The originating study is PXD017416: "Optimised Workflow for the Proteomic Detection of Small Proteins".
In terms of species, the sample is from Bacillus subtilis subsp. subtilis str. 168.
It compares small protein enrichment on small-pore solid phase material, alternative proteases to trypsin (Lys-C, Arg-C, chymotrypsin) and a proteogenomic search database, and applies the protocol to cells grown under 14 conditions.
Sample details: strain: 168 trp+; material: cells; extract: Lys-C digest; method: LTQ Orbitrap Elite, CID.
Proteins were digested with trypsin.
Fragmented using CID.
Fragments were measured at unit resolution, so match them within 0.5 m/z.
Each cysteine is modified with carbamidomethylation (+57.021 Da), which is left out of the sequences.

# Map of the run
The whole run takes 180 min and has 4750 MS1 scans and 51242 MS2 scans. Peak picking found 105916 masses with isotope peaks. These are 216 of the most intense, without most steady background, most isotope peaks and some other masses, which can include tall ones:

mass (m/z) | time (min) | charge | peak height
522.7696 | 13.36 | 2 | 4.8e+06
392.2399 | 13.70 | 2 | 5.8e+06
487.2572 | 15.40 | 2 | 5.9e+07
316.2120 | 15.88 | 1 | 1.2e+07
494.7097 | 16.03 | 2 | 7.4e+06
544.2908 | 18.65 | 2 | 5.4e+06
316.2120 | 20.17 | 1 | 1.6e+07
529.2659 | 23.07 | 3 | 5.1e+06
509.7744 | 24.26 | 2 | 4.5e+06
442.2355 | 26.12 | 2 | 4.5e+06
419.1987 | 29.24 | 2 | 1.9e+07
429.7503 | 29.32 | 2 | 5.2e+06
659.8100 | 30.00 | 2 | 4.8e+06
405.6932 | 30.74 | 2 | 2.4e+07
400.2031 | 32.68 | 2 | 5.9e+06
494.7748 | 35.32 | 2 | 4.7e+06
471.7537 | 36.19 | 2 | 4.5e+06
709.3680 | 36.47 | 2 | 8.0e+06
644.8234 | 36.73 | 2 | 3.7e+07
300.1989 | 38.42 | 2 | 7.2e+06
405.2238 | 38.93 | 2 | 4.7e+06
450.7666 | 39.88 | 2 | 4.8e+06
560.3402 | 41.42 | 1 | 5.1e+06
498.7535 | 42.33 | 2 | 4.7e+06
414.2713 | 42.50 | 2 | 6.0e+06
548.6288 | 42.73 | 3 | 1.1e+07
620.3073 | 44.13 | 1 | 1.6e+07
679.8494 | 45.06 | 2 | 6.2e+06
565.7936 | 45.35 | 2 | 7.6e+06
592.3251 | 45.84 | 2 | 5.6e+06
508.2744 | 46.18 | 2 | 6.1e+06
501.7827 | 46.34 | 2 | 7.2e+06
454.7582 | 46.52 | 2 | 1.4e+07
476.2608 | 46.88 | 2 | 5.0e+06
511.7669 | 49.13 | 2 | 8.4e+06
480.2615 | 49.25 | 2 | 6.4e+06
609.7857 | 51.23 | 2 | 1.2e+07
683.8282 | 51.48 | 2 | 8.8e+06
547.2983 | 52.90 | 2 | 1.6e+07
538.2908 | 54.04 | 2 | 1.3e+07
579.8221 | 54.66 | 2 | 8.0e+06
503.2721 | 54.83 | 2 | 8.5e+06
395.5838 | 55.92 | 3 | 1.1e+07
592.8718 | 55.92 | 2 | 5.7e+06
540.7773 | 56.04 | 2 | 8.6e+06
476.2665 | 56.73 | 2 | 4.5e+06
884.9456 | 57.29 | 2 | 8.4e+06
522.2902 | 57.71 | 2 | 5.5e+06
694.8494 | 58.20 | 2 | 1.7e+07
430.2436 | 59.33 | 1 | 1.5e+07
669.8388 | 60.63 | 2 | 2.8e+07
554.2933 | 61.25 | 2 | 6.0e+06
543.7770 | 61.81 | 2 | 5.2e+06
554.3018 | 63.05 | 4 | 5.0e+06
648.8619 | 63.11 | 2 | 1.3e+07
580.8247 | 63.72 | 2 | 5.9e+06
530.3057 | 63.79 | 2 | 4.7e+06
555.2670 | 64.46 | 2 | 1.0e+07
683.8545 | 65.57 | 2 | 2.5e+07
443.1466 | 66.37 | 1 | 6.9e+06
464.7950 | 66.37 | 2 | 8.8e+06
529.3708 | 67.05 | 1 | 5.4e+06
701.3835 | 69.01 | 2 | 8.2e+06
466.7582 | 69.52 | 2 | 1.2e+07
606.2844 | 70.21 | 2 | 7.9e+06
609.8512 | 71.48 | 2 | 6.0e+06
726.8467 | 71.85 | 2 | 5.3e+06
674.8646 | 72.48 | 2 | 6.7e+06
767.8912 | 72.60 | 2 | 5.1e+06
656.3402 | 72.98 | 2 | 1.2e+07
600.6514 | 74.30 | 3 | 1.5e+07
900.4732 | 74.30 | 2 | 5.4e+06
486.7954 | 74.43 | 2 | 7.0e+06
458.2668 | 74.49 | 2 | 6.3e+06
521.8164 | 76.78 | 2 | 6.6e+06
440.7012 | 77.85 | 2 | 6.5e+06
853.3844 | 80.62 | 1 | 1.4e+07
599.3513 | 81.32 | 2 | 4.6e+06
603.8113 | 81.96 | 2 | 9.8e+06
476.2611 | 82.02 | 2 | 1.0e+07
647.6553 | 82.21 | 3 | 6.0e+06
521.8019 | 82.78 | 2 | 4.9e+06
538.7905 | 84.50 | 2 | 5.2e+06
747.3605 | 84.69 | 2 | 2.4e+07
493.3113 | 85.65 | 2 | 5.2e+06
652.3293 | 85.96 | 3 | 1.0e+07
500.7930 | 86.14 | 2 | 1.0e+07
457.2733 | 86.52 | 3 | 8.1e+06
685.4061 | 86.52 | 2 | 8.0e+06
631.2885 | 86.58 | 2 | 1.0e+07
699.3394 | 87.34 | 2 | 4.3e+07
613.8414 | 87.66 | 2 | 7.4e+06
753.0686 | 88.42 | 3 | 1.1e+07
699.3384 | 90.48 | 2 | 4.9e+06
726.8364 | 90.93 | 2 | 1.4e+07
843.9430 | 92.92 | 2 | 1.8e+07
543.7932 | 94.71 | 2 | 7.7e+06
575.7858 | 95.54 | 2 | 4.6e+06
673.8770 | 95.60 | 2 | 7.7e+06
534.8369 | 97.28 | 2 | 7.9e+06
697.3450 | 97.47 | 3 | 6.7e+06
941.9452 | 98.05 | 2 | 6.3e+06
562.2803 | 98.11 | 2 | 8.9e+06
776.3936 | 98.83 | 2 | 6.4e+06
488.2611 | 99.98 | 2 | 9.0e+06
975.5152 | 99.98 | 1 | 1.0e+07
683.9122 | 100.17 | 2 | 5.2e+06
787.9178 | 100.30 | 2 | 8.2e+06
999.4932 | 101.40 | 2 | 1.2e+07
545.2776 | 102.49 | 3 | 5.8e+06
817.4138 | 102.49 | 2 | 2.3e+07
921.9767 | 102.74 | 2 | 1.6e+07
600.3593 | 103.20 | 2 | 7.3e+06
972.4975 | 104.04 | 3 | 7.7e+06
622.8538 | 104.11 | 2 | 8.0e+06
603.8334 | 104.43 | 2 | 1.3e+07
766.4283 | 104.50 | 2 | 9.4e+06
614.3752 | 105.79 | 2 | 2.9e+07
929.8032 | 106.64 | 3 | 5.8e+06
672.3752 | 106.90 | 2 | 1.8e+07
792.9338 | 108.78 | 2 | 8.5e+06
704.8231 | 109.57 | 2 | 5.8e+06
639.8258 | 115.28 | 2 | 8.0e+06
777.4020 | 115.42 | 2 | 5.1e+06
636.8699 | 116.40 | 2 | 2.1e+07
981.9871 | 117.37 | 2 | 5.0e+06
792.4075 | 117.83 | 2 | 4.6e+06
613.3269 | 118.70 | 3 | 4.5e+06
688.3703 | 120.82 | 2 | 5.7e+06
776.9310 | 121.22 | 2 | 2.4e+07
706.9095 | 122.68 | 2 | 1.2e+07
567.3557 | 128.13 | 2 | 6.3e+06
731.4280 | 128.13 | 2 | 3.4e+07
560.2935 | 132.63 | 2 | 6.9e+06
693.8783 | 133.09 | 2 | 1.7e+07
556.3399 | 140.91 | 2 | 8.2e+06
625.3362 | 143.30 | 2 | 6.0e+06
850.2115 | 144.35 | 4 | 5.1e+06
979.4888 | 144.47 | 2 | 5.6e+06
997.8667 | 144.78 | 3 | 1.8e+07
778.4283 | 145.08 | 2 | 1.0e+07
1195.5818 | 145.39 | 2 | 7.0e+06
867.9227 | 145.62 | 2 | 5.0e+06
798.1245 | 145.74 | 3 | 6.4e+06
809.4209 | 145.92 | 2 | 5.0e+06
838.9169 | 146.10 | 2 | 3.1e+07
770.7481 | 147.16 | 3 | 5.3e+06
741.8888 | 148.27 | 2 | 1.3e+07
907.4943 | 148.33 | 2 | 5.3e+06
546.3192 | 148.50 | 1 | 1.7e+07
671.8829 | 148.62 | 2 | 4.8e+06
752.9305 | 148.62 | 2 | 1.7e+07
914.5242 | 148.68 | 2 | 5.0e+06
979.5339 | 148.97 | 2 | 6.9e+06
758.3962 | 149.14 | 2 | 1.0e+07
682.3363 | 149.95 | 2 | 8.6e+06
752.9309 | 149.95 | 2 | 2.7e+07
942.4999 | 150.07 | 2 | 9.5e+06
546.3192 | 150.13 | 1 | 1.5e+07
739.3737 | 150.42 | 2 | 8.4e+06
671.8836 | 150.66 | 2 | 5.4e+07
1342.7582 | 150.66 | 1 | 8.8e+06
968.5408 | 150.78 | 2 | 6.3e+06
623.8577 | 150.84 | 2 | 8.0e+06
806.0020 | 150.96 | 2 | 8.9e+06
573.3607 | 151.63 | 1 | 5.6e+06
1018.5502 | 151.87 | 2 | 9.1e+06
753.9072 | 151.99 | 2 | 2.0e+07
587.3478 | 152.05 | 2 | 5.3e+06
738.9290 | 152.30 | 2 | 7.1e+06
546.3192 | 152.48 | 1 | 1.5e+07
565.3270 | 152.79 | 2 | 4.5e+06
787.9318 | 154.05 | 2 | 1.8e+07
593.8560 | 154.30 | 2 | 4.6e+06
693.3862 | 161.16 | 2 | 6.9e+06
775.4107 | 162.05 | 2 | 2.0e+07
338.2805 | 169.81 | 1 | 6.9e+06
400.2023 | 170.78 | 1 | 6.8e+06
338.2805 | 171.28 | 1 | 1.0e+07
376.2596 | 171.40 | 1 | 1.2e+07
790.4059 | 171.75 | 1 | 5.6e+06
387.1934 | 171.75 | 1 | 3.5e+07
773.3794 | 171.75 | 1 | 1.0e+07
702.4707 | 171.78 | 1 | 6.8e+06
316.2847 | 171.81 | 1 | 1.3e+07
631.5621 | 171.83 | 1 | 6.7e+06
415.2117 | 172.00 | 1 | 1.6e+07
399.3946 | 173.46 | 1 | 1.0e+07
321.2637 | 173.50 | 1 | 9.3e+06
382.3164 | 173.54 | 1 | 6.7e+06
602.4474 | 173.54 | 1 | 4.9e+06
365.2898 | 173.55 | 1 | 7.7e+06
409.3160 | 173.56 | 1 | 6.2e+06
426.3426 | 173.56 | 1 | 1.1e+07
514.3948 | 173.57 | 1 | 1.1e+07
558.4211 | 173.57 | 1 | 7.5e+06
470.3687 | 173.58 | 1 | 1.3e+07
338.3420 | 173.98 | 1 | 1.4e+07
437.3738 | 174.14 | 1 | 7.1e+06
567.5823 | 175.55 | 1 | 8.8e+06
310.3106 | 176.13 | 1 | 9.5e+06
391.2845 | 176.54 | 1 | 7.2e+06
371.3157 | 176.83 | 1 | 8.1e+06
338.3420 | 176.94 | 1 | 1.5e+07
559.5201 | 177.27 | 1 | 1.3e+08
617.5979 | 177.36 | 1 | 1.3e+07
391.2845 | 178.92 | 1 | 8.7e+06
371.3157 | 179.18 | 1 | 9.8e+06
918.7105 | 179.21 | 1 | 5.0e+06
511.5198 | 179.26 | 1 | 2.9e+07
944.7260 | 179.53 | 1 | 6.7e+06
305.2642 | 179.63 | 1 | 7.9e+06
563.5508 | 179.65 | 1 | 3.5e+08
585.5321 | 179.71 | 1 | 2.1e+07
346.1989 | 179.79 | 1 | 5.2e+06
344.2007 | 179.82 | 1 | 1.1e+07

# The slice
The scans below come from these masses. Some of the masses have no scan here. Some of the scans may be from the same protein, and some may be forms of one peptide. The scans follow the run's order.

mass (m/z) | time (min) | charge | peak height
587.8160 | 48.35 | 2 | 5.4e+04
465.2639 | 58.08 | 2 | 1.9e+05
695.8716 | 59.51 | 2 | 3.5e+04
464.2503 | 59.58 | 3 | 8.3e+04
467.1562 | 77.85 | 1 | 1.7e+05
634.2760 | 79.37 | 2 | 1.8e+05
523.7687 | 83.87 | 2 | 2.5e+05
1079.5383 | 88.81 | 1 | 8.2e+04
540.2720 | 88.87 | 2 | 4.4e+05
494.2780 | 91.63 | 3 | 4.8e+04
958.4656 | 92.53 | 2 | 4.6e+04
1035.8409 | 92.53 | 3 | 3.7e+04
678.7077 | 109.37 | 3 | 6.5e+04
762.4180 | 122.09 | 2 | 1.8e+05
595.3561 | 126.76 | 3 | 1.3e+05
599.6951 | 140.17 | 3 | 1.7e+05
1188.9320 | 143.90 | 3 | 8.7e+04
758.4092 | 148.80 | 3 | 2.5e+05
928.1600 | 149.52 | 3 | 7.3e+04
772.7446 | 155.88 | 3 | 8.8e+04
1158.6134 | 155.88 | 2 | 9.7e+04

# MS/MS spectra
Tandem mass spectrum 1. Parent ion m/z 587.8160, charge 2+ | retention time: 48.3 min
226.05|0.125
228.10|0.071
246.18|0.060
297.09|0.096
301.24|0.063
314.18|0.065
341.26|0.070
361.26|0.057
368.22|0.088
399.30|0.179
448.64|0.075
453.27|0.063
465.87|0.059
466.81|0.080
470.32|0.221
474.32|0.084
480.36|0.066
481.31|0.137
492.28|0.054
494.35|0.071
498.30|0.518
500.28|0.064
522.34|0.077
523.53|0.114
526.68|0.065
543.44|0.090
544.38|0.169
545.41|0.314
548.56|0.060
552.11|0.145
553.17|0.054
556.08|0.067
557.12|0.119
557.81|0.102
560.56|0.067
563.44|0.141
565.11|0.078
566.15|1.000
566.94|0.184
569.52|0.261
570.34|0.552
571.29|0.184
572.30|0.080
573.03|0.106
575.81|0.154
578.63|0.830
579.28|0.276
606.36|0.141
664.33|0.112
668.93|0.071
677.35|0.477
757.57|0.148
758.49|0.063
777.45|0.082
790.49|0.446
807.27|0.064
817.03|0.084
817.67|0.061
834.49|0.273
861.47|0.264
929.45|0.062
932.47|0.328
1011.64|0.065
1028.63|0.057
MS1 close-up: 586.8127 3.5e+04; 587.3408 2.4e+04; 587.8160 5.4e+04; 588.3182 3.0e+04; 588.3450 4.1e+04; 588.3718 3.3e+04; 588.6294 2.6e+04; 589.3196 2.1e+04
Fragment annotation:
m/z 246.18: y2 +VK
m/z 361.26: y3 +D
m/z 492.28: y4 +M
m/z 606.36: y5 +N
m/z 677.35: y6 +A
m/z 790.49: y7 +L
m/z 861.47: y8 +A
m/z 932.47: y9 +A
m/z 466.81: y9++
m/z 314.18: b3 +[Carbamyl]-KAA
m/z 498.30: b5 +AL
m/z 929.45: b9
m/z 1028.63: b10 +V
m/z 228.10: y2-H2O
m/z 474.32: y4-H2O
m/z 226.05: b2-NH3
m/z 297.09: b3-NH3
m/z 368.22: b4-NH3
m/z 480.36: b5-H2O
m/z 481.31: b5-NH3
m/z 1011.64: b10-NH3
m/z 470.32: a5
m/z 578.63: precursor-H2O++
Proposed sequence: [Carbamyl]-KAAALANMDVK
Reliability: low, 55%
Runners-up: K[Carbamyl]AAALANMDVK, very low, 30%
Positional isomers that this scan does not fully resolve.

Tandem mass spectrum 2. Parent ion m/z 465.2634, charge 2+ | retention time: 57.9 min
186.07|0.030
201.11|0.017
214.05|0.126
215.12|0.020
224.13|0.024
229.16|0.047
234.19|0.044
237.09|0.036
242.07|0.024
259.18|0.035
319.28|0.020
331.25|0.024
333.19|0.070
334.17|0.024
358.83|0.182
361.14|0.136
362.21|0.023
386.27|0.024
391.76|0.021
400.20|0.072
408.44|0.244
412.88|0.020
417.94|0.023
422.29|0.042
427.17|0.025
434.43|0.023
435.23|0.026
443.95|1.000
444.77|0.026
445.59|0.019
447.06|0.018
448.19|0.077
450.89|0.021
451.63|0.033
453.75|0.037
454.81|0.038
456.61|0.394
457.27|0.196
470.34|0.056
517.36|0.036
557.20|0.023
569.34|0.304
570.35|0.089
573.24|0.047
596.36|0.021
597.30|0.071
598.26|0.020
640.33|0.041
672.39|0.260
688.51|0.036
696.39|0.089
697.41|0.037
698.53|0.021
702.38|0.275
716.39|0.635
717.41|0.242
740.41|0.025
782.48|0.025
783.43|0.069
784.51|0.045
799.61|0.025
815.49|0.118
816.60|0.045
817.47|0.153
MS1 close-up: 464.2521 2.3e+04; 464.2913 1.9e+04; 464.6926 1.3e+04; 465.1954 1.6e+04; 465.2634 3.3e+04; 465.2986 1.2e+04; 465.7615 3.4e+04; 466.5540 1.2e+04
Fragment annotation:
m/z 234.19: y2 +SK
m/z 470.34: y4 +HV
m/z 569.34: y5 +V
m/z 716.39: y6 +F
m/z 358.83: y6++
m/z 815.49: y7 +V
m/z 408.44: y7++
m/z 214.05: b2 +[Carbamyl]-AV
m/z 361.14: b3 +F
m/z 597.30: b5 +VH
m/z 696.39: b6 +V
m/z 783.43: b7 +S
m/z 186.07: a2
m/z 456.61: precursor-H2O++
m/z 362.21: b3 isotope
m/z 570.35: y5 isotope
m/z 598.26: b5 isotope
m/z 697.41: b6 isotope
m/z 717.41: y6 isotope
m/z 784.51: b7 isotope
m/z 816.60: y7 isotope
Proposed sequence: [Carbamyl]-AVFVHVSK
Reliability: moderate, 80%

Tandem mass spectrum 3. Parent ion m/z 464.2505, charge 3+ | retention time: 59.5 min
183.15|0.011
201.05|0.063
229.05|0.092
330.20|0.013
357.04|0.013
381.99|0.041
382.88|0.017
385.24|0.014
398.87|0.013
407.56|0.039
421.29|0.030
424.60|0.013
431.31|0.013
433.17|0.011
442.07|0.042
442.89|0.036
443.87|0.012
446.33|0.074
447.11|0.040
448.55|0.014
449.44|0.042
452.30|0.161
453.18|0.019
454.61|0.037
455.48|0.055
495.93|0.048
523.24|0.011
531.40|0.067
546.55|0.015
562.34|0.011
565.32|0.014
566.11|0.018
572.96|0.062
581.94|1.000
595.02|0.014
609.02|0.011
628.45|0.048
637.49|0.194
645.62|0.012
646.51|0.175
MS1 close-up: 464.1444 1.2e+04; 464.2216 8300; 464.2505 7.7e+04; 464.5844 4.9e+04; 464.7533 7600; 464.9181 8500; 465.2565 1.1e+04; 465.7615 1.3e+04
Fragment annotation:
m/z 381.99: y7++
m/z 446.33: y8++ +E
m/z 495.93: y9++ +V
m/z 531.40: y10++ +A
m/z 581.94: y11++ +T
m/z 646.51: y12++ +E
m/z 229.05: b2 +VE
m/z 637.49: y12-H2O++
Proposed sequence: VETAVESLMARGK
Reliability: very high, 99%

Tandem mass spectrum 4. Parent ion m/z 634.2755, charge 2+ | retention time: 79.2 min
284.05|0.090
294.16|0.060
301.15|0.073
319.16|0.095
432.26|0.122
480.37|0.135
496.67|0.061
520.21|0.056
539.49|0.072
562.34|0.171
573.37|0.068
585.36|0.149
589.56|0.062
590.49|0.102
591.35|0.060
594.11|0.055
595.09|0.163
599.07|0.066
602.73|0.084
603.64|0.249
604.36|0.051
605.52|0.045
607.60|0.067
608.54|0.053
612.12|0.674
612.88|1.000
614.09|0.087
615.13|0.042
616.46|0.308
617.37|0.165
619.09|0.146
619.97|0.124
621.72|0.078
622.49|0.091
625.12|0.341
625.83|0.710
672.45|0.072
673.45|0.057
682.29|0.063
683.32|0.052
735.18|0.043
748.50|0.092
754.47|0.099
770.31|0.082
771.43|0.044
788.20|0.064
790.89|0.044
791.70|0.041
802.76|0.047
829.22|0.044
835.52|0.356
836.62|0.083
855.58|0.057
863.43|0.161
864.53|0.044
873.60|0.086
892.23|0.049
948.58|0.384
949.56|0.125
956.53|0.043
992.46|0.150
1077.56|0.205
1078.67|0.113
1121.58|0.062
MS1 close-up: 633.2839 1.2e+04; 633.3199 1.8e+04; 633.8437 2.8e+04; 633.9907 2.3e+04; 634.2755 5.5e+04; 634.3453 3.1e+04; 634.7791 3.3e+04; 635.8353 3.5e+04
Fragment annotation:
m/z 294.16: y2 +FK
m/z 480.37: y4 +SV
m/z 617.37: y5 +H
m/z 748.50: y6 +M
m/z 863.43: y7 +D
m/z 432.26: y7++
m/z 992.46: y8 +E
m/z 562.34: y9++ +M
m/z 520.21: b4
m/z 788.20: b6 +MH
m/z 1121.58: b9 +SVF
m/z 770.31: b6-H2O
m/z 956.53: b8-H2O
m/z 625.12: precursor-H2O++
m/z 771.43: b6-H2O isotope
m/z 864.53: y7 isotope
Proposed sequence: [Carbamyl]-TMEDMHSVFK
Reliability: high, 85%

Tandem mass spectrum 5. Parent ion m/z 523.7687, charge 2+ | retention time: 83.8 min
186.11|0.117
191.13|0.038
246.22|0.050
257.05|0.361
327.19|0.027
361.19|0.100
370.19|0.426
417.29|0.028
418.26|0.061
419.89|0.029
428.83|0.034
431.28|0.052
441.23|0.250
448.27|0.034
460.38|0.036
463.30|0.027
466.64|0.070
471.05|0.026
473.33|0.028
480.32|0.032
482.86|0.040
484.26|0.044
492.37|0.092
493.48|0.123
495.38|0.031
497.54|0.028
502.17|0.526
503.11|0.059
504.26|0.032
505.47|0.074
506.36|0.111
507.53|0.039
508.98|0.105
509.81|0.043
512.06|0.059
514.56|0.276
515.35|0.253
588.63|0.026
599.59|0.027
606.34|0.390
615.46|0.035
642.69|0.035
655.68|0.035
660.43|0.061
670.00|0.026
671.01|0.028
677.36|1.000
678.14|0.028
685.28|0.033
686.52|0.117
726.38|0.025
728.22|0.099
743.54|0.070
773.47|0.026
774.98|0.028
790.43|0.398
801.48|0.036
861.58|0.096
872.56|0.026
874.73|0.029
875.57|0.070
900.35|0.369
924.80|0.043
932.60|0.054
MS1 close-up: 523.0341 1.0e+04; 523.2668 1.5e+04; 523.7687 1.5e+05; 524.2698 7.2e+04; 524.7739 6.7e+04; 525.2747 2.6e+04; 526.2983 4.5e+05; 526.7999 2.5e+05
Fragment annotation:
m/z 246.22: y2 +VK
m/z 361.19: y3 +D
m/z 492.37: y4 +M
m/z 606.34: y5 +N
m/z 677.36: y6 +A
m/z 790.43: y7 +L
m/z 861.58: y8 +A
m/z 431.28: y8++
m/z 932.60: y9 +A
m/z 186.11: b2 +[Carbamyl]-AA
m/z 257.05: b3 +A
m/z 370.19: b4 +L
m/z 441.23: b5 +A
m/z 686.52: b7 +NM
m/z 801.48: b8 +D
m/z 900.35: b9 +V
m/z 514.56: precursor-H2O++
Proposed sequence: [Carbamyl]-AAALANMDVK
Reliability: high, 90%

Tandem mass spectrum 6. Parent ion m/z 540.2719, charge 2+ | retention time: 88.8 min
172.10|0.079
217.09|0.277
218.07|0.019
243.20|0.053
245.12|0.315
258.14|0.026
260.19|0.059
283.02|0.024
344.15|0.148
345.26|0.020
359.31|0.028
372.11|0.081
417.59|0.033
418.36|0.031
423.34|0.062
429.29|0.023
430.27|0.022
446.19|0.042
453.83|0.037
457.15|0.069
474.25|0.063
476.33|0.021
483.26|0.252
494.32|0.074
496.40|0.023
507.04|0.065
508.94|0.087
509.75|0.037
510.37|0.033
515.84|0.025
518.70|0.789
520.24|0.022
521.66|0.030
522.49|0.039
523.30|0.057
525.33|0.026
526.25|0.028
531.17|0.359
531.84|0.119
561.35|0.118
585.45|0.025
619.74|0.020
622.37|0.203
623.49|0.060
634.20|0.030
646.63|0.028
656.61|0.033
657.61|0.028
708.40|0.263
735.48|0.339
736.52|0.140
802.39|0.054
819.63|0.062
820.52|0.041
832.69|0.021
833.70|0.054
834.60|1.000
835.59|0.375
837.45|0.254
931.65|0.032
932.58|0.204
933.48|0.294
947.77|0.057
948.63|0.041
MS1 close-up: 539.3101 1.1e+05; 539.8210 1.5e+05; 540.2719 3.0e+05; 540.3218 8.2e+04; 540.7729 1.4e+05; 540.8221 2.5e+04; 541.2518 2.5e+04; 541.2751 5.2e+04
Fragment annotation:
m/z 260.19: y2 +IK
m/z 359.31: y3 +V
m/z 561.35: y5 +DS
m/z 708.40: y6 +F
m/z 837.45: y7 +E
m/z 483.26: y8++ +Q
m/z 372.11: b3 +[Carbamyl]-AQE
m/z 634.20: b5 +FD
m/z 933.48: b8 +SVI
m/z 429.29: y4-NH3
m/z 802.39: b7-H2O
m/z 344.15: a3
m/z 531.17: precursor-H2O++
Proposed sequence: [Carbamyl]-AQEFDSVIK
Reliability: high, 90%

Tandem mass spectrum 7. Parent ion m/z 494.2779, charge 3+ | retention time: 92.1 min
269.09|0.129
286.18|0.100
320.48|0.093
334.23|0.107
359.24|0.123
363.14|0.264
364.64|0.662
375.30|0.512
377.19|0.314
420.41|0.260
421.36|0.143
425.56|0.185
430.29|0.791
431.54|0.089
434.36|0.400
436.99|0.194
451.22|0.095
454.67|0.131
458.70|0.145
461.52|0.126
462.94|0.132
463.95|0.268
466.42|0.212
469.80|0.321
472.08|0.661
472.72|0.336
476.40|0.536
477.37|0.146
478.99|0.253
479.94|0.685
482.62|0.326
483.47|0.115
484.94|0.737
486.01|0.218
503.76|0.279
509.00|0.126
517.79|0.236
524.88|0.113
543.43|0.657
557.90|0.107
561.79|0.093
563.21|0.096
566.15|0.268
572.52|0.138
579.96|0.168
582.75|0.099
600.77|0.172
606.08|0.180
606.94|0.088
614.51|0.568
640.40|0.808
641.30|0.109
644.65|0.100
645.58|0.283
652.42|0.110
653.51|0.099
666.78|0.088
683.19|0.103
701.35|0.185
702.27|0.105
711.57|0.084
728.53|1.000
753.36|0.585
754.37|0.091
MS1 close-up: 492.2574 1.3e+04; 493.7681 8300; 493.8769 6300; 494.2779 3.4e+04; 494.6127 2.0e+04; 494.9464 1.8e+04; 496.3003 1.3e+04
Fragment annotation:
m/z 359.24: y3 +IVK
m/z 430.29: y4 +A
m/z 543.43: y5 +L
m/z 614.51: y6 +A
m/z 728.53: y7 +N
m/z 364.64: y7++
m/z 640.40: b5
m/z 753.36: b6 +I
m/z 377.19: b6++
m/z 434.36: b7++ +N
m/z 469.80: b8++ +A
m/z 561.79: b10++ +LA
m/z 641.30: b5 isotope
m/z 754.37: b6 isotope
Proposed sequence: IHEEMINALAIVK
Reliability: very high, 99%

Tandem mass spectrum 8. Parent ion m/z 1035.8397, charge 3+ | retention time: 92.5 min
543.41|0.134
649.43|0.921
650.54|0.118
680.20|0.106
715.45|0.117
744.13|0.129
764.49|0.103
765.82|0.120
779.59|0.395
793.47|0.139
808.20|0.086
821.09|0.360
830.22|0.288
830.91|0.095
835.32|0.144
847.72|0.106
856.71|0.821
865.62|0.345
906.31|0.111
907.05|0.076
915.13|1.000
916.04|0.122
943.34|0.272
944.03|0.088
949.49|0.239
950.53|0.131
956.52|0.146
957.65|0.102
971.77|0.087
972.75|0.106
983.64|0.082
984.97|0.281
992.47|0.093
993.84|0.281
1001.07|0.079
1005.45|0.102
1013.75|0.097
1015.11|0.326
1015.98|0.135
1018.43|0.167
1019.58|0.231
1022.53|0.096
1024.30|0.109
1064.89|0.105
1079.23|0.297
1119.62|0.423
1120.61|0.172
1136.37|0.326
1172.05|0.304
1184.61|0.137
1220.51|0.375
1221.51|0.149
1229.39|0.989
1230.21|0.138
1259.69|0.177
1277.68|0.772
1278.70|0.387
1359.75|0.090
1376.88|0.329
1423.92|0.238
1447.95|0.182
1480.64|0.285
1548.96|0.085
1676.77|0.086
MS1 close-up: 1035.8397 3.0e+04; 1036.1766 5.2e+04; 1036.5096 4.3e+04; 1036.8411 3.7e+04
Fragment annotation:
m/z 649.43: y5
m/z 764.49: y6 +D
m/z 835.32: y7 +A
m/z 949.49: y8 +N
m/z 1119.62: y10 +GL
m/z 1277.68: y12 +GT
m/z 1376.88: y13 +V
m/z 1548.96: y15 +TA
m/z 1676.77: y17 +GA
m/z 793.47: b6
m/z 956.52: b7 +Y
m/z 1184.61: b9 +EV
m/z 744.13: b12++ +NMG
m/z 779.59: b13++ +A
m/z 865.62: b15++ +TA
m/z 915.13: b16++ +V
m/z 1022.53: b19++ +GTG
m/z 1079.23: b20++ +L
m/z 1136.37: b21++ +N
m/z 1172.05: b22++ +A
m/z 1229.39: b23++ +D
m/z 1423.92: b26++ +PEY
m/z 1480.64: b27++ +I
m/z 1259.69: y12-H2O
m/z 1359.75: y13-NH3
m/z 821.09: b14-H2O++
m/z 984.97: b18-H2O++
m/z 1013.75: b19-H2O++
m/z 543.41: b4 or b8++
m/z 715.45: b11++ or y14-H2O++
m/z 830.22: b14++ or y17-H2O++
m/z 650.54: y5 isotope
m/z 950.53: y8 isotope
m/z 957.65: b7 isotope
m/z 1120.61: y10 isotope
m/z 1278.70: y12 isotope
Proposed sequence: [Carbamyl]-QSRQHLYEVNMGATAVGTGLNADPEYIK
Reliability: moderate, 80%

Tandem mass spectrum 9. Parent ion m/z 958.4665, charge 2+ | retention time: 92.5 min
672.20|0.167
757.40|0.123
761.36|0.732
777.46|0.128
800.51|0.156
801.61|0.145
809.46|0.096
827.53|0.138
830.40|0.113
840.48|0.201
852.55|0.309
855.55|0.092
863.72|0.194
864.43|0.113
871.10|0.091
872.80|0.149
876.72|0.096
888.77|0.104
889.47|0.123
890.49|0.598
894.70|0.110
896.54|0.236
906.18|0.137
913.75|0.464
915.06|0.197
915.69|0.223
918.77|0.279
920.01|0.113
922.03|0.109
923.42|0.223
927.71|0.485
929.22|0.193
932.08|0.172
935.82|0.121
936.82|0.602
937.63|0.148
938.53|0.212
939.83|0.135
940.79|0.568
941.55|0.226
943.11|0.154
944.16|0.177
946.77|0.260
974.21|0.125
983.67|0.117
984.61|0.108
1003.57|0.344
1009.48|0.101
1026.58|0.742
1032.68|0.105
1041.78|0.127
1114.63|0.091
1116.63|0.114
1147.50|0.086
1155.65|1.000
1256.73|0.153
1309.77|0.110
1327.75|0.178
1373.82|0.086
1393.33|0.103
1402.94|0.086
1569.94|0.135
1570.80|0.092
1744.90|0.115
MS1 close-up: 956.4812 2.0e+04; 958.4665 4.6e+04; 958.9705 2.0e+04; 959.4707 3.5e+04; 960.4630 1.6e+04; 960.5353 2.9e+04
Fragment annotation:
m/z 761.36: y7
m/z 890.49: y8 +E
m/z 1003.57: y9 +L
m/z 1116.63: y10 +L
m/z 1744.90: y15
m/z 800.51: b6
m/z 1026.58: b8 +LL
m/z 1155.65: b9 +E
m/z 1256.73: b10 +T
m/z 1327.75: b11 +A
m/z 1569.94: b13 +NQ
m/z 896.54: b7-NH3
m/z 1309.77: b11-H2O
m/z 1570.80: b13 isotope
Proposed sequence: [Carbamyl]-KLQEEELLETANQQEA
Reliability: moderate, 75%
Runners-up: K[Carbamyl]LQEEELLETANQQEA, very low, 5%
Positional isomers that this scan does not fully resolve.

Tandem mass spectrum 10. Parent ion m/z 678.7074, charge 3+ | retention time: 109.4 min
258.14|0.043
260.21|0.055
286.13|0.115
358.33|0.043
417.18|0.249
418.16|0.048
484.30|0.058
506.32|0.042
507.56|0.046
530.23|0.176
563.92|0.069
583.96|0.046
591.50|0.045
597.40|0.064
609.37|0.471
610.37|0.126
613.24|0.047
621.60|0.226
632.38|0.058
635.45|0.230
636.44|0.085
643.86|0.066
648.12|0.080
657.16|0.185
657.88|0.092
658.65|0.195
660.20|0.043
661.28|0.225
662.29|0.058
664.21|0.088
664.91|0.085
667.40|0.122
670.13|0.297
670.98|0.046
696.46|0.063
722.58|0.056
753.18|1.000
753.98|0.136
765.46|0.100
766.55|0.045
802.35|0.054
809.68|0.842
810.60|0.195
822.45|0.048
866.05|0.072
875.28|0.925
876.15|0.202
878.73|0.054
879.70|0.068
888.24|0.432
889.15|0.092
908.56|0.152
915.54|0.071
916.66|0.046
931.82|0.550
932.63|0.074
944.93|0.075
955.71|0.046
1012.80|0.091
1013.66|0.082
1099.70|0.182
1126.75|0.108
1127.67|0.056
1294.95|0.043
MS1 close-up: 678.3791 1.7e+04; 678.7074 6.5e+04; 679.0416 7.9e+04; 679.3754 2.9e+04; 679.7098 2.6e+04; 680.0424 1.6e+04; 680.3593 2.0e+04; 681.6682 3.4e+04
Fragment annotation:
m/z 260.21: y2 +IK
m/z 609.37: y5 +PHD
m/z 722.58: y6 +L
m/z 908.56: y8 +VS
m/z 753.18: y13++
m/z 809.68: y14++ +I
m/z 875.28: y15++ +M
m/z 931.82: y16++ +I
m/z 621.60: y16+++
m/z 286.13: b2 +[Carbamyl]-EI
m/z 417.18: b3 +M
m/z 530.23: b4 +I
m/z 507.56: b8++
m/z 1126.75: b9 +I
m/z 563.92: b9++
m/z 657.16: b11++ +VS
m/z 888.24: b15++
m/z 358.33: y3-NH3
m/z 866.05: y15-H2O++
m/z 765.46: b6-H2O
m/z 648.12: b11-H2O++
m/z 258.14: a2
m/z 418.16: b3 isotope
m/z 610.37: y5 isotope
m/z 766.55: b6-H2O isotope
m/z 1127.67: b9 isotope
Proposed sequence: [Carbamyl]-EIMIPRTEIVSLPHDIK
Reliability: high, 90%

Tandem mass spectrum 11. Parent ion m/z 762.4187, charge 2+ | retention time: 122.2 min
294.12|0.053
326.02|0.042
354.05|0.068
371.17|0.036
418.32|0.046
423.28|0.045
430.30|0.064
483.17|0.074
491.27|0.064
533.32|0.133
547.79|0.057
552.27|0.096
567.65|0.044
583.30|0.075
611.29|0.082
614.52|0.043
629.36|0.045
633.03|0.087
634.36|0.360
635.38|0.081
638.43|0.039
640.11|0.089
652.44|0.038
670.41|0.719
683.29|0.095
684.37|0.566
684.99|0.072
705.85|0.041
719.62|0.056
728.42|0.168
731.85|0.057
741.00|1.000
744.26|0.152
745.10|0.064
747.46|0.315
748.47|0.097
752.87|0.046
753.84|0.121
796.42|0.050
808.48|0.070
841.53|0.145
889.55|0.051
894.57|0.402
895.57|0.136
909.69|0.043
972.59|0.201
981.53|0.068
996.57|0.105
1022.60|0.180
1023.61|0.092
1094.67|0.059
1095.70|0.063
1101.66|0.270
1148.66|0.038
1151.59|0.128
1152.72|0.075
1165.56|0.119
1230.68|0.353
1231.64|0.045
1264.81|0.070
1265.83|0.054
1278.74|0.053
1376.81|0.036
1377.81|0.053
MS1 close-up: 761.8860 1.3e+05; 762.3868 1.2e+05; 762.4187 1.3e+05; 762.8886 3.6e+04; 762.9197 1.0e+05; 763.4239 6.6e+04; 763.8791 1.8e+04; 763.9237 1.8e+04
Compared with scan 7, the neutral mass is about 43.01 Da heavier. Shared peaks include that scan's y4, y6 and y7. Shifted by that mass: scan 7's b5 to 683.29, b6 to 796.42.
Fragment annotation:
m/z 430.30: y4
m/z 614.52: y6 +AL
m/z 728.42: y7 +N
m/z 841.53: y8 +I
m/z 972.59: y9 +M
m/z 1101.66: y10 +E
m/z 1230.68: y11 +E
m/z 684.37: y12++ +H
m/z 294.12: b2 +[Carbamyl]-IH
m/z 423.28: b3 +E
m/z 552.27: b4 +E
m/z 683.29: b5 +M
m/z 796.42: b6 +I
m/z 981.53: b8 +NA
m/z 1094.67: b9 +L
m/z 1165.56: b10 +A
m/z 1278.74: b11 +I
m/z 640.11: b11++
m/z 1377.81: b12 +V
m/z 1148.66: b10-NH3
m/z 1231.64: y11 isotope
Proposed sequence: [Carbamyl]-IHEEMINALAIVK
Reliability: moderate, 75%

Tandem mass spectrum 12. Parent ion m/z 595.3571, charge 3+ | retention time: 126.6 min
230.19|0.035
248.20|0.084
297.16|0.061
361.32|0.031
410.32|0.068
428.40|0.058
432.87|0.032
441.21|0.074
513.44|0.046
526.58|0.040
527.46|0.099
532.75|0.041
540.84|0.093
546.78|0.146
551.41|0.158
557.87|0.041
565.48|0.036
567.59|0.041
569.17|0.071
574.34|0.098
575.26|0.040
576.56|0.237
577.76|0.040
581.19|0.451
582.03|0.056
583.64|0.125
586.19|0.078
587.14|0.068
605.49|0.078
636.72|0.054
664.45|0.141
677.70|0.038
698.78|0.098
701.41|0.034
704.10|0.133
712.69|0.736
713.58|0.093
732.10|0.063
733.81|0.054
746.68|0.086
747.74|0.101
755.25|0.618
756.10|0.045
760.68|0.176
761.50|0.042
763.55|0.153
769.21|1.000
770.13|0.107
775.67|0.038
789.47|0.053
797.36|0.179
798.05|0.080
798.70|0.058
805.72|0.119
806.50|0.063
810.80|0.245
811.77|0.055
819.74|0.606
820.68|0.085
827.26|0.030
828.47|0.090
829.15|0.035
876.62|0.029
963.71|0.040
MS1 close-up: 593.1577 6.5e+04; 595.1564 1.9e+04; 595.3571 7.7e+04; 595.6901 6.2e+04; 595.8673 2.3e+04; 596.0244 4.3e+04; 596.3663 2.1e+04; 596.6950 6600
Fragment annotation:
m/z 248.20: y2 +TK
m/z 361.32: y3 +I
m/z 605.49: y5 +PF
m/z 775.67: y7 +AV
m/z 540.84: b9++
m/z 712.69: b12++ +VPF
m/z 769.21: b13++ +I
m/z 819.74: b14++ +T
m/z 546.78: b14+++
m/z 230.19: y2-H2O
Proposed sequence: [Carbamyl]-AIREVLRQAVPFITK
Reliability: moderate, 80%

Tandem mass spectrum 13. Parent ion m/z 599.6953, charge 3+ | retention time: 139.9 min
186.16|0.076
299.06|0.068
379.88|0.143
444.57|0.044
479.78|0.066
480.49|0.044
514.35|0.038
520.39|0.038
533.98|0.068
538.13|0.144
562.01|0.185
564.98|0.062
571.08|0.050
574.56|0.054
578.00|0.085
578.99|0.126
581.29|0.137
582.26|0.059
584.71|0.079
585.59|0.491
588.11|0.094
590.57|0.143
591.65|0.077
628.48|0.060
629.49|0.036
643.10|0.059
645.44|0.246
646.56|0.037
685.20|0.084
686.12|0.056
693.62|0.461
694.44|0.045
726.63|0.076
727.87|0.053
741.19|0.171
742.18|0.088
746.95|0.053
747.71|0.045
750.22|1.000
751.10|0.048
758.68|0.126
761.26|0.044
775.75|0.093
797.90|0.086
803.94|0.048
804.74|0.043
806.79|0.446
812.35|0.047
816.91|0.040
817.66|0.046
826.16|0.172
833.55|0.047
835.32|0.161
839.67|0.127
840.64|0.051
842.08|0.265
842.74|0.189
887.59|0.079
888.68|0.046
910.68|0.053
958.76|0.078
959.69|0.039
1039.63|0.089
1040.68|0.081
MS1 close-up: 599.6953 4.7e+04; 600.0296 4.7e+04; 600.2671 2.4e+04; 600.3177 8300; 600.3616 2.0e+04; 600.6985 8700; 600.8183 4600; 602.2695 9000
Fragment annotation:
m/z 574.56: y5
m/z 645.44: y6 +A
m/z 758.68: y7 +I
m/z 379.88: y7++
m/z 887.59: y8 +E
m/z 444.57: y8++
m/z 958.76: y9 +A
m/z 479.78: y9++
m/z 564.98: y11++ +GL
m/z 643.10: y12++ +R
m/z 693.62: y13++ +T
m/z 750.22: y14++ +I
m/z 806.79: y15++ +L
m/z 538.13: y15+++
m/z 842.08: y16++ +A
m/z 562.01: y16+++
m/z 186.16: b2 +[Carbamyl]-AA
m/z 726.63: b7
m/z 839.67: b8 +L
m/z 910.68: b9 +A
m/z 1039.63: b10 +E
m/z 520.39: b10++
m/z 775.75: b15++
m/z 826.16: b16++ +T
m/z 628.48: y6-NH3
m/z 741.19: y14-H2O++
m/z 646.56: y6 isotope
m/z 840.64: b8 isotope
m/z 888.68: y8 isotope
m/z 959.69: y9 isotope
Proposed sequence: [Carbamyl]-AALITRGLAEIARLGTK
Reliability: high, 85%

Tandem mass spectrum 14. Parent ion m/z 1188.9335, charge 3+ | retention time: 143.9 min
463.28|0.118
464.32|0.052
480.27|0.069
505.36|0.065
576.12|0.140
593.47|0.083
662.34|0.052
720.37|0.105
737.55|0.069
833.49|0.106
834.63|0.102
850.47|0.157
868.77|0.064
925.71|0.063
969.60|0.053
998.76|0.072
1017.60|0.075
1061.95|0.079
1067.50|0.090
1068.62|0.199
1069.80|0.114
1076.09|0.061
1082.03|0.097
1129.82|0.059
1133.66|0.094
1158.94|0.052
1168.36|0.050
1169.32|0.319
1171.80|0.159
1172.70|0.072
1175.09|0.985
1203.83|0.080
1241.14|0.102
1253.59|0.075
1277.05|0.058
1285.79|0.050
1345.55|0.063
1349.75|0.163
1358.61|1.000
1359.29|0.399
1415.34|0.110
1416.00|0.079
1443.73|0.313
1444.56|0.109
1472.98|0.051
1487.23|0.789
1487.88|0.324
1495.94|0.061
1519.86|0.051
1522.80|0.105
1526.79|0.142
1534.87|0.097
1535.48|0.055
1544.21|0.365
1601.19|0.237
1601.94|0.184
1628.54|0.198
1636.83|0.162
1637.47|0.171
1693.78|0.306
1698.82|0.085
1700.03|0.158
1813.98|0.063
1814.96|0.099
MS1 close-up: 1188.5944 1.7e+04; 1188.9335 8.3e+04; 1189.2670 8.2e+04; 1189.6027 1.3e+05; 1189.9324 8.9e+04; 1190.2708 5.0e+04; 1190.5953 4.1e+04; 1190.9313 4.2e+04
Fragment annotation:
m/z 505.36: y5
m/z 1068.62: y10
m/z 1526.79: y14
m/z 1698.82: y16 +AT
m/z 1813.98: y17 +D
m/z 1082.03: y20++ +HLV
m/z 1175.09: y22++ +AD
m/z 1203.83: y23++ +G
m/z 1253.59: y24++ +V
m/z 1358.61: y26++ +PL
m/z 1443.73: y28++ +GL
m/z 1487.23: y29++ +S
m/z 480.27: b4
m/z 593.47: b5 +I
m/z 737.55: b7 +SG
m/z 850.47: b8 +L
m/z 969.60: b19++
m/z 662.34: b6-H2O
m/z 833.49: b24+++ or b8-NH3
m/z 1601.19: y31++ or b31-H2O++
m/z 1069.80: y10 isotope
Proposed sequence: [Carbamyl]-HLADISGLPLVGADHLVDATQNTDAYTEVSASLK
Reliability: high, 85%

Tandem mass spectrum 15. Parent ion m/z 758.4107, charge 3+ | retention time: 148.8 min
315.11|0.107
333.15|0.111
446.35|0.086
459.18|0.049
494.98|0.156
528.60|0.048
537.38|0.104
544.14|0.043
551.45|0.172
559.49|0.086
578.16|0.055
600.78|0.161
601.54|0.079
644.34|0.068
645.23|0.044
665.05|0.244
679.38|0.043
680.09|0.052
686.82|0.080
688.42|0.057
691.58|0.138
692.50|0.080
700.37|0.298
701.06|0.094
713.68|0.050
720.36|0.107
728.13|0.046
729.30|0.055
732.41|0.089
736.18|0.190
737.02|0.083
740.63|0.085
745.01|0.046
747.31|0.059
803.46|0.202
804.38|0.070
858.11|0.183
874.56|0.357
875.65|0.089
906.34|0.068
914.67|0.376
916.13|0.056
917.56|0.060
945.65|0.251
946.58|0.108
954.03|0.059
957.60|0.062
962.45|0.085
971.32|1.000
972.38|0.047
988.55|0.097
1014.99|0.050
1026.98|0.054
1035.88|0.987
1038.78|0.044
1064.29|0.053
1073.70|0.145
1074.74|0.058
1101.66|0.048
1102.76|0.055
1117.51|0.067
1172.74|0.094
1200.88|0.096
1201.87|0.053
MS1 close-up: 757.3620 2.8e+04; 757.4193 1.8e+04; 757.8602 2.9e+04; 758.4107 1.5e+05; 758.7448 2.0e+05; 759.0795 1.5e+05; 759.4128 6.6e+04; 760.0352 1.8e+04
Fragment annotation:
m/z 333.15: y3 +EGK
m/z 446.35: y4 +L
m/z 559.49: y5 +I
m/z 688.42: y6 +E
m/z 803.46: y7 +D
m/z 874.56: y8 +A
m/z 945.65: y9 +A
m/z 1073.70: y10 +Q
m/z 537.38: y10++
m/z 1172.74: y11 +V
m/z 732.41: b6
m/z 917.56: b8 +GQ
m/z 988.55: b9 +A
m/z 494.98: b9++
m/z 1101.66: b10 +I
m/z 551.45: b10++
m/z 1200.88: b11 +V
m/z 600.78: b11++
m/z 665.05: b12++ +Q
m/z 700.37: b13++ +A
m/z 736.18: b14++ +A
m/z 858.11: b16++ +DE
m/z 914.67: b17++ +I
m/z 971.32: b18++ +L
m/z 1035.88: b19++ +E
m/z 1064.29: b20++ +G
m/z 691.58: b13-H2O++
m/z 804.38: y7 isotope
m/z 875.65: y8 isotope
m/z 946.58: y9 isotope
m/z 1074.74: y10 isotope
m/z 1201.87: b11 isotope
Proposed sequence: RLYEGIGQAIVQAADEILEGK
Reliability: very high, 99%

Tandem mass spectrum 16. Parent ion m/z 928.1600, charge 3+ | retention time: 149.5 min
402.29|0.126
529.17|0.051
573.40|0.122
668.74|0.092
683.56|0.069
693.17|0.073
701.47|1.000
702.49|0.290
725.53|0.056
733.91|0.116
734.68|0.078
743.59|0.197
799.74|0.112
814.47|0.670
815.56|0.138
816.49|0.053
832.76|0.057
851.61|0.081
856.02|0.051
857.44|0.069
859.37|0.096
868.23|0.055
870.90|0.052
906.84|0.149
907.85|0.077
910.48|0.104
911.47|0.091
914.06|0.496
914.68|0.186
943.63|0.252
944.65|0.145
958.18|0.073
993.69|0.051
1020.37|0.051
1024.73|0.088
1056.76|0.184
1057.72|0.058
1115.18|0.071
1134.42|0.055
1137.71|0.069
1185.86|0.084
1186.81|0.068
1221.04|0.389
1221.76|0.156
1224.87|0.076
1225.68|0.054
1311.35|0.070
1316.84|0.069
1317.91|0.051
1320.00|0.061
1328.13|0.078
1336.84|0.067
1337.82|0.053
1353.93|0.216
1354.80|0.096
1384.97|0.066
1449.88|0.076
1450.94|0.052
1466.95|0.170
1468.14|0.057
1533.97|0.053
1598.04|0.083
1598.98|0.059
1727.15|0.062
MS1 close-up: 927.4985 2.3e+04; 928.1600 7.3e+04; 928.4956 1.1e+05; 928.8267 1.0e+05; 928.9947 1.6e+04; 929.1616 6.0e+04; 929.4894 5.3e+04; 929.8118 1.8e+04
Fragment annotation:
m/z 402.29: y3 +VRK
m/z 701.47: y6 +PSD
m/z 814.47: y7 +L
m/z 943.63: y8 +E
m/z 1056.76: y9 +I
m/z 529.17: y9++
m/z 1185.86: y10 +E
m/z 1316.84: y11 +M
m/z 958.18: y16++
m/z 743.59: y19+++ +SLL
m/z 1221.04: y21++ +PD
m/z 857.44: y22+++ +E
m/z 1024.73: b9
m/z 1137.71: b10 +I
m/z 1224.87: b11 +S
m/z 1353.93: b12 +E
m/z 1466.95: b13 +I
m/z 733.91: b13++
m/z 1598.04: b14 +M
m/z 799.74: b14++
m/z 1727.15: b15 +E
m/z 683.56: y6-H2O
m/z 1336.84: b12-NH3
m/z 668.74: b12-H2O++
m/z 1449.88: b13-NH3
m/z 702.49: y6 isotope
m/z 815.56: y7 isotope
m/z 944.65: y8 isotope
m/z 1057.72: y9 isotope
m/z 1186.81: y10 isotope
m/z 1225.68: b11 isotope
m/z 1317.91: y11 isotope
m/z 1337.82: b12-NH3 isotope
m/z 1354.80: b12 isotope
m/z 1450.94: b13-NH3 isotope
m/z 1468.14: b13 isotope
m/z 1598.98: b14 isotope
Proposed sequence: [Carbamyl]-GIEPDSLLRISEIMEIELPSDVRK
Reliability: moderate, 80%

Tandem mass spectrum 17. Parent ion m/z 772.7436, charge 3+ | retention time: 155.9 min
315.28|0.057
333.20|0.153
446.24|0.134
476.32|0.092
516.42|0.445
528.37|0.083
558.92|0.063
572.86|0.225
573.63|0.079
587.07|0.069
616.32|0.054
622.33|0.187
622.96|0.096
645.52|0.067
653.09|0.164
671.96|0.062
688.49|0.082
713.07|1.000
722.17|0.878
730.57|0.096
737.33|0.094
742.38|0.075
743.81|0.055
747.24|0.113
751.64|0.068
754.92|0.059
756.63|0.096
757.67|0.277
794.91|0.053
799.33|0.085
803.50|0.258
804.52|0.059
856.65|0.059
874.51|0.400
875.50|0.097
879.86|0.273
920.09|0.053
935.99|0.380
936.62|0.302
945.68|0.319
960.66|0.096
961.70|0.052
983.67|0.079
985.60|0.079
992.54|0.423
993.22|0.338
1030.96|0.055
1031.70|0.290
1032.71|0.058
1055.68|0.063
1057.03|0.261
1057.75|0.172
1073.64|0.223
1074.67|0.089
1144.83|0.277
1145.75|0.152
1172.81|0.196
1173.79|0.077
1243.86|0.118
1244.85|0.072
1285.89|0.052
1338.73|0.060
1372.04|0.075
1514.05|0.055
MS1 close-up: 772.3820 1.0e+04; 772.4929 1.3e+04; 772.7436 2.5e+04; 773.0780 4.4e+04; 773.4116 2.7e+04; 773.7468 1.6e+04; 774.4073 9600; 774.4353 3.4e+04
Against scan 15, the neutral mass is about 43.00 Da heavier. Shared peaks include that scan's y3, y4, y6, y7, y8, y9, y10 and y11. Shifted by that mass, divided by the ion's charge: that scan's b8 to 960.66, b9 to 1031.70, b9++ to 516.42, b10 to 1144.83, b10++ to 572.86.
Fragment annotation:
m/z 333.20: y3 +EGK
m/z 446.24: y4 +L
m/z 688.49: y6 +EI
m/z 803.50: y7 +D
m/z 874.51: y8 +A
m/z 945.68: y9 +A
m/z 1073.64: y10 +Q
m/z 1172.81: y11 +V
m/z 587.07: y11++
m/z 1285.89: y12 +I
m/z 476.32: b3 +[Carbamyl]-RLY
m/z 960.66: b8
m/z 1031.70: b9 +A
m/z 516.42: b9++
m/z 1144.83: b10 +I
m/z 572.86: b10++
m/z 1243.86: b11 +V
m/z 622.33: b11++
m/z 1372.04: b12 +Q
m/z 722.17: b13++ +A
m/z 1514.05: b14 +A
m/z 757.67: b14++
m/z 879.86: b16++ +DE
m/z 935.99: b17++ +I
m/z 992.54: b18++ +L
m/z 1057.03: b19++ +E
m/z 315.28: y3-H2O
m/z 1055.68: y10-H2O
m/z 528.37: y10-H2O++
m/z 645.52: b5-NH3
m/z 713.07: b13-H2O++
m/z 983.67: b18-H2O++
m/z 804.52: y7 isotope
m/z 875.50: y8 isotope
m/z 961.70: b8 isotope
m/z 1032.71: b9 isotope
m/z 1074.67: y10 isotope
m/z 1145.75: b10 isotope
m/z 1173.79: y11 isotope
m/z 1244.85: b11 isotope
Proposed sequence: [Carbamyl]-RLYEGIGQAIVQAADEILEGK
Reliability: moderate, 65%

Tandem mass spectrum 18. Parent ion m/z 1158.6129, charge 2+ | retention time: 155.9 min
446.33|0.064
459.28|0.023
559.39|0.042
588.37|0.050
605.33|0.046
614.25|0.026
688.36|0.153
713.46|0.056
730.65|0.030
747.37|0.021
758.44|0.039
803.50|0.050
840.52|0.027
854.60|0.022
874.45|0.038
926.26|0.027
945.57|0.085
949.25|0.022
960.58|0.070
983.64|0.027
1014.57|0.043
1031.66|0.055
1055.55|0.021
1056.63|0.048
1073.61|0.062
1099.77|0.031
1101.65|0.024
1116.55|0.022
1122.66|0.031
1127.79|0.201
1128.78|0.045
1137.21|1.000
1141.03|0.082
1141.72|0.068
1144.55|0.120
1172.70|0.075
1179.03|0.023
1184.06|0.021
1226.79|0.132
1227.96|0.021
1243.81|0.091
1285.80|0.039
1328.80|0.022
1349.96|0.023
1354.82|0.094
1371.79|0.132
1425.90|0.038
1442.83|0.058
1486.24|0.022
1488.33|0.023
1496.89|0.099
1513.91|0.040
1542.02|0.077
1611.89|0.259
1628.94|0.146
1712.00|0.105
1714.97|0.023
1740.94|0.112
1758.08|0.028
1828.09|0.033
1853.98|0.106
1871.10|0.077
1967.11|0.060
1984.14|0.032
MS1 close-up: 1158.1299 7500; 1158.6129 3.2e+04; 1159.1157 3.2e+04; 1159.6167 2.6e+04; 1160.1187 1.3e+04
Compared with scan 15, this peptide measures about 43.00 Da heavier. Shared peaks include that scan's y4, y5, y6, y7, y8, y9, y10 and y11. Shifted by that mass: scan 15's b8 to 960.58, b9 to 1031.66, b10 to 1144.55, b11 to 1243.81.
Fragment annotation:
m/z 446.33: y4
m/z 559.39: y5 +I
m/z 688.36: y6 +E
m/z 803.50: y7 +D
m/z 874.45: y8 +A
m/z 945.57: y9 +A
m/z 1073.61: y10 +Q
m/z 1172.70: y11 +V
m/z 1285.80: y12 +I
m/z 1542.02: y15 +GQA
m/z 1712.00: y17 +GI
m/z 605.33: b4
m/z 960.58: b8
m/z 1031.66: b9 +A
m/z 1144.55: b10 +I
m/z 1243.81: b11 +V
m/z 1371.79: b12 +Q
m/z 1442.83: b13 +A
m/z 1513.91: b14 +A
m/z 1628.94: b15 +D
m/z 1758.08: b16 +E
m/z 1871.10: b17 +I
m/z 1984.14: b18 +L
m/z 1055.55: y10-H2O
m/z 1056.63: y10-NH3
m/z 459.28: b3-NH3
m/z 588.37: b4-NH3
m/z 758.44: b6-NH3
m/z 1014.57: b9-NH3
m/z 1127.79: b10-NH3
m/z 1226.79: b11-NH3
m/z 1354.82: b12-NH3
m/z 1425.90: b13-NH3
m/z 1496.89: b14-NH3
m/z 1611.89: b15-NH3
m/z 1740.94: b16-NH3
m/z 1853.98: b17-NH3
m/z 1967.11: b18-NH3
m/z 1128.78: b10-NH3 isotope
m/z 1227.96: b11-NH3 isotope
Proposed sequence: [Carbamyl]-RLYEGIGQAIVQAADEILEGK
Reliability: moderate, 80%

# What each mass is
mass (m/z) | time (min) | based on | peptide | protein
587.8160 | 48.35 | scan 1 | [Carbamyl]-KAAALANMDVK (site uncertain) | ansB
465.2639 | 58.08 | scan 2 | [Carbamyl]-AVFVHVSK (uncertain) | gpsA, if the peptide is right
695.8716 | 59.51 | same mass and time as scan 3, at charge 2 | VETAVESLMARGK | gpsA
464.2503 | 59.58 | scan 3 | VETAVESLMARGK | gpsA
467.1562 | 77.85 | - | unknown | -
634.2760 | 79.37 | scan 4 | [Carbamyl]-TMEDMHSVFK | ansB
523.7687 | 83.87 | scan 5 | [Carbamyl]-AAALANMDVK | ansB
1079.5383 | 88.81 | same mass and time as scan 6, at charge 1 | [Carbamyl]-AQEFDSVIK | ansB
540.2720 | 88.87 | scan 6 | [Carbamyl]-AQEFDSVIK | ansB
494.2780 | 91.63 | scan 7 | IHEEMINALAIVK | ansB
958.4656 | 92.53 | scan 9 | [Carbamyl]-KLQEEELLETANQQEA (site uncertain) | yhdP
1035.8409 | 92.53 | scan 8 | [Carbamyl]-QSRQHLYEVNMGATAVGTGLNADPEYIK (uncertain) | ansB, if the peptide is right
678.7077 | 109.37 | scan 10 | [Carbamyl]-EIMIPRTEIVSLPHDIK | yhdP
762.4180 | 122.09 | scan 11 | [Carbamyl]-IHEEMINALAIVK (uncertain) | ansB, if the peptide is right
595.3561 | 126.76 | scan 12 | [Carbamyl]-AIREVLRQAVPFITK (uncertain) | gpsA, if the peptide is right
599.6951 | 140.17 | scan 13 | [Carbamyl]-AALITRGLAEIARLGTK | gpsA
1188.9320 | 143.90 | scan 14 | [Carbamyl]-HLADISGLPLVGADHLVDATQNTDAYTEVSASLK | ansB
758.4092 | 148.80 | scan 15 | RLYEGIGQAIVQAADEILEGK | ansB
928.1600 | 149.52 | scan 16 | [Carbamyl]-GIEPDSLLRISEIMEIELPSDVRK (uncertain) | gpsA, if the peptide is right
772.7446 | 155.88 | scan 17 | [Carbamyl]-RLYEGIGQAIVQAADEILEGK (uncertain) | ansB, if the peptide is right
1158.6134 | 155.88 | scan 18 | [Carbamyl]-RLYEGIGQAIVQAADEILEGK (uncertain) | ansB, if the peptide is right

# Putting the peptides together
- Scans 1, 4, 5, 6, 7, 14 and 15: 7 peptides of Aspartate ammonia-lyase (ansB, P26899). These scans cover residues 44-88, 166-175, 178-186 and 252-285 of its 475 residues. Scans 8, 11, 17 and 18 may belong here too.
- Scans 3 and 13: 2 peptides of Glycerol-3-phosphate dehydrogenase [NAD(P)+] (gpsA, P46919). These scans cover residues 213-229 and 317-329 of its 345 residues. Scans 2, 12 and 16 may belong here too.
- Scans 9 and 10: 2 peptides of UPF0053 protein YhdP (yhdP, O07585). These scans cover residues 218-234 and 429-444 of its 444 residues.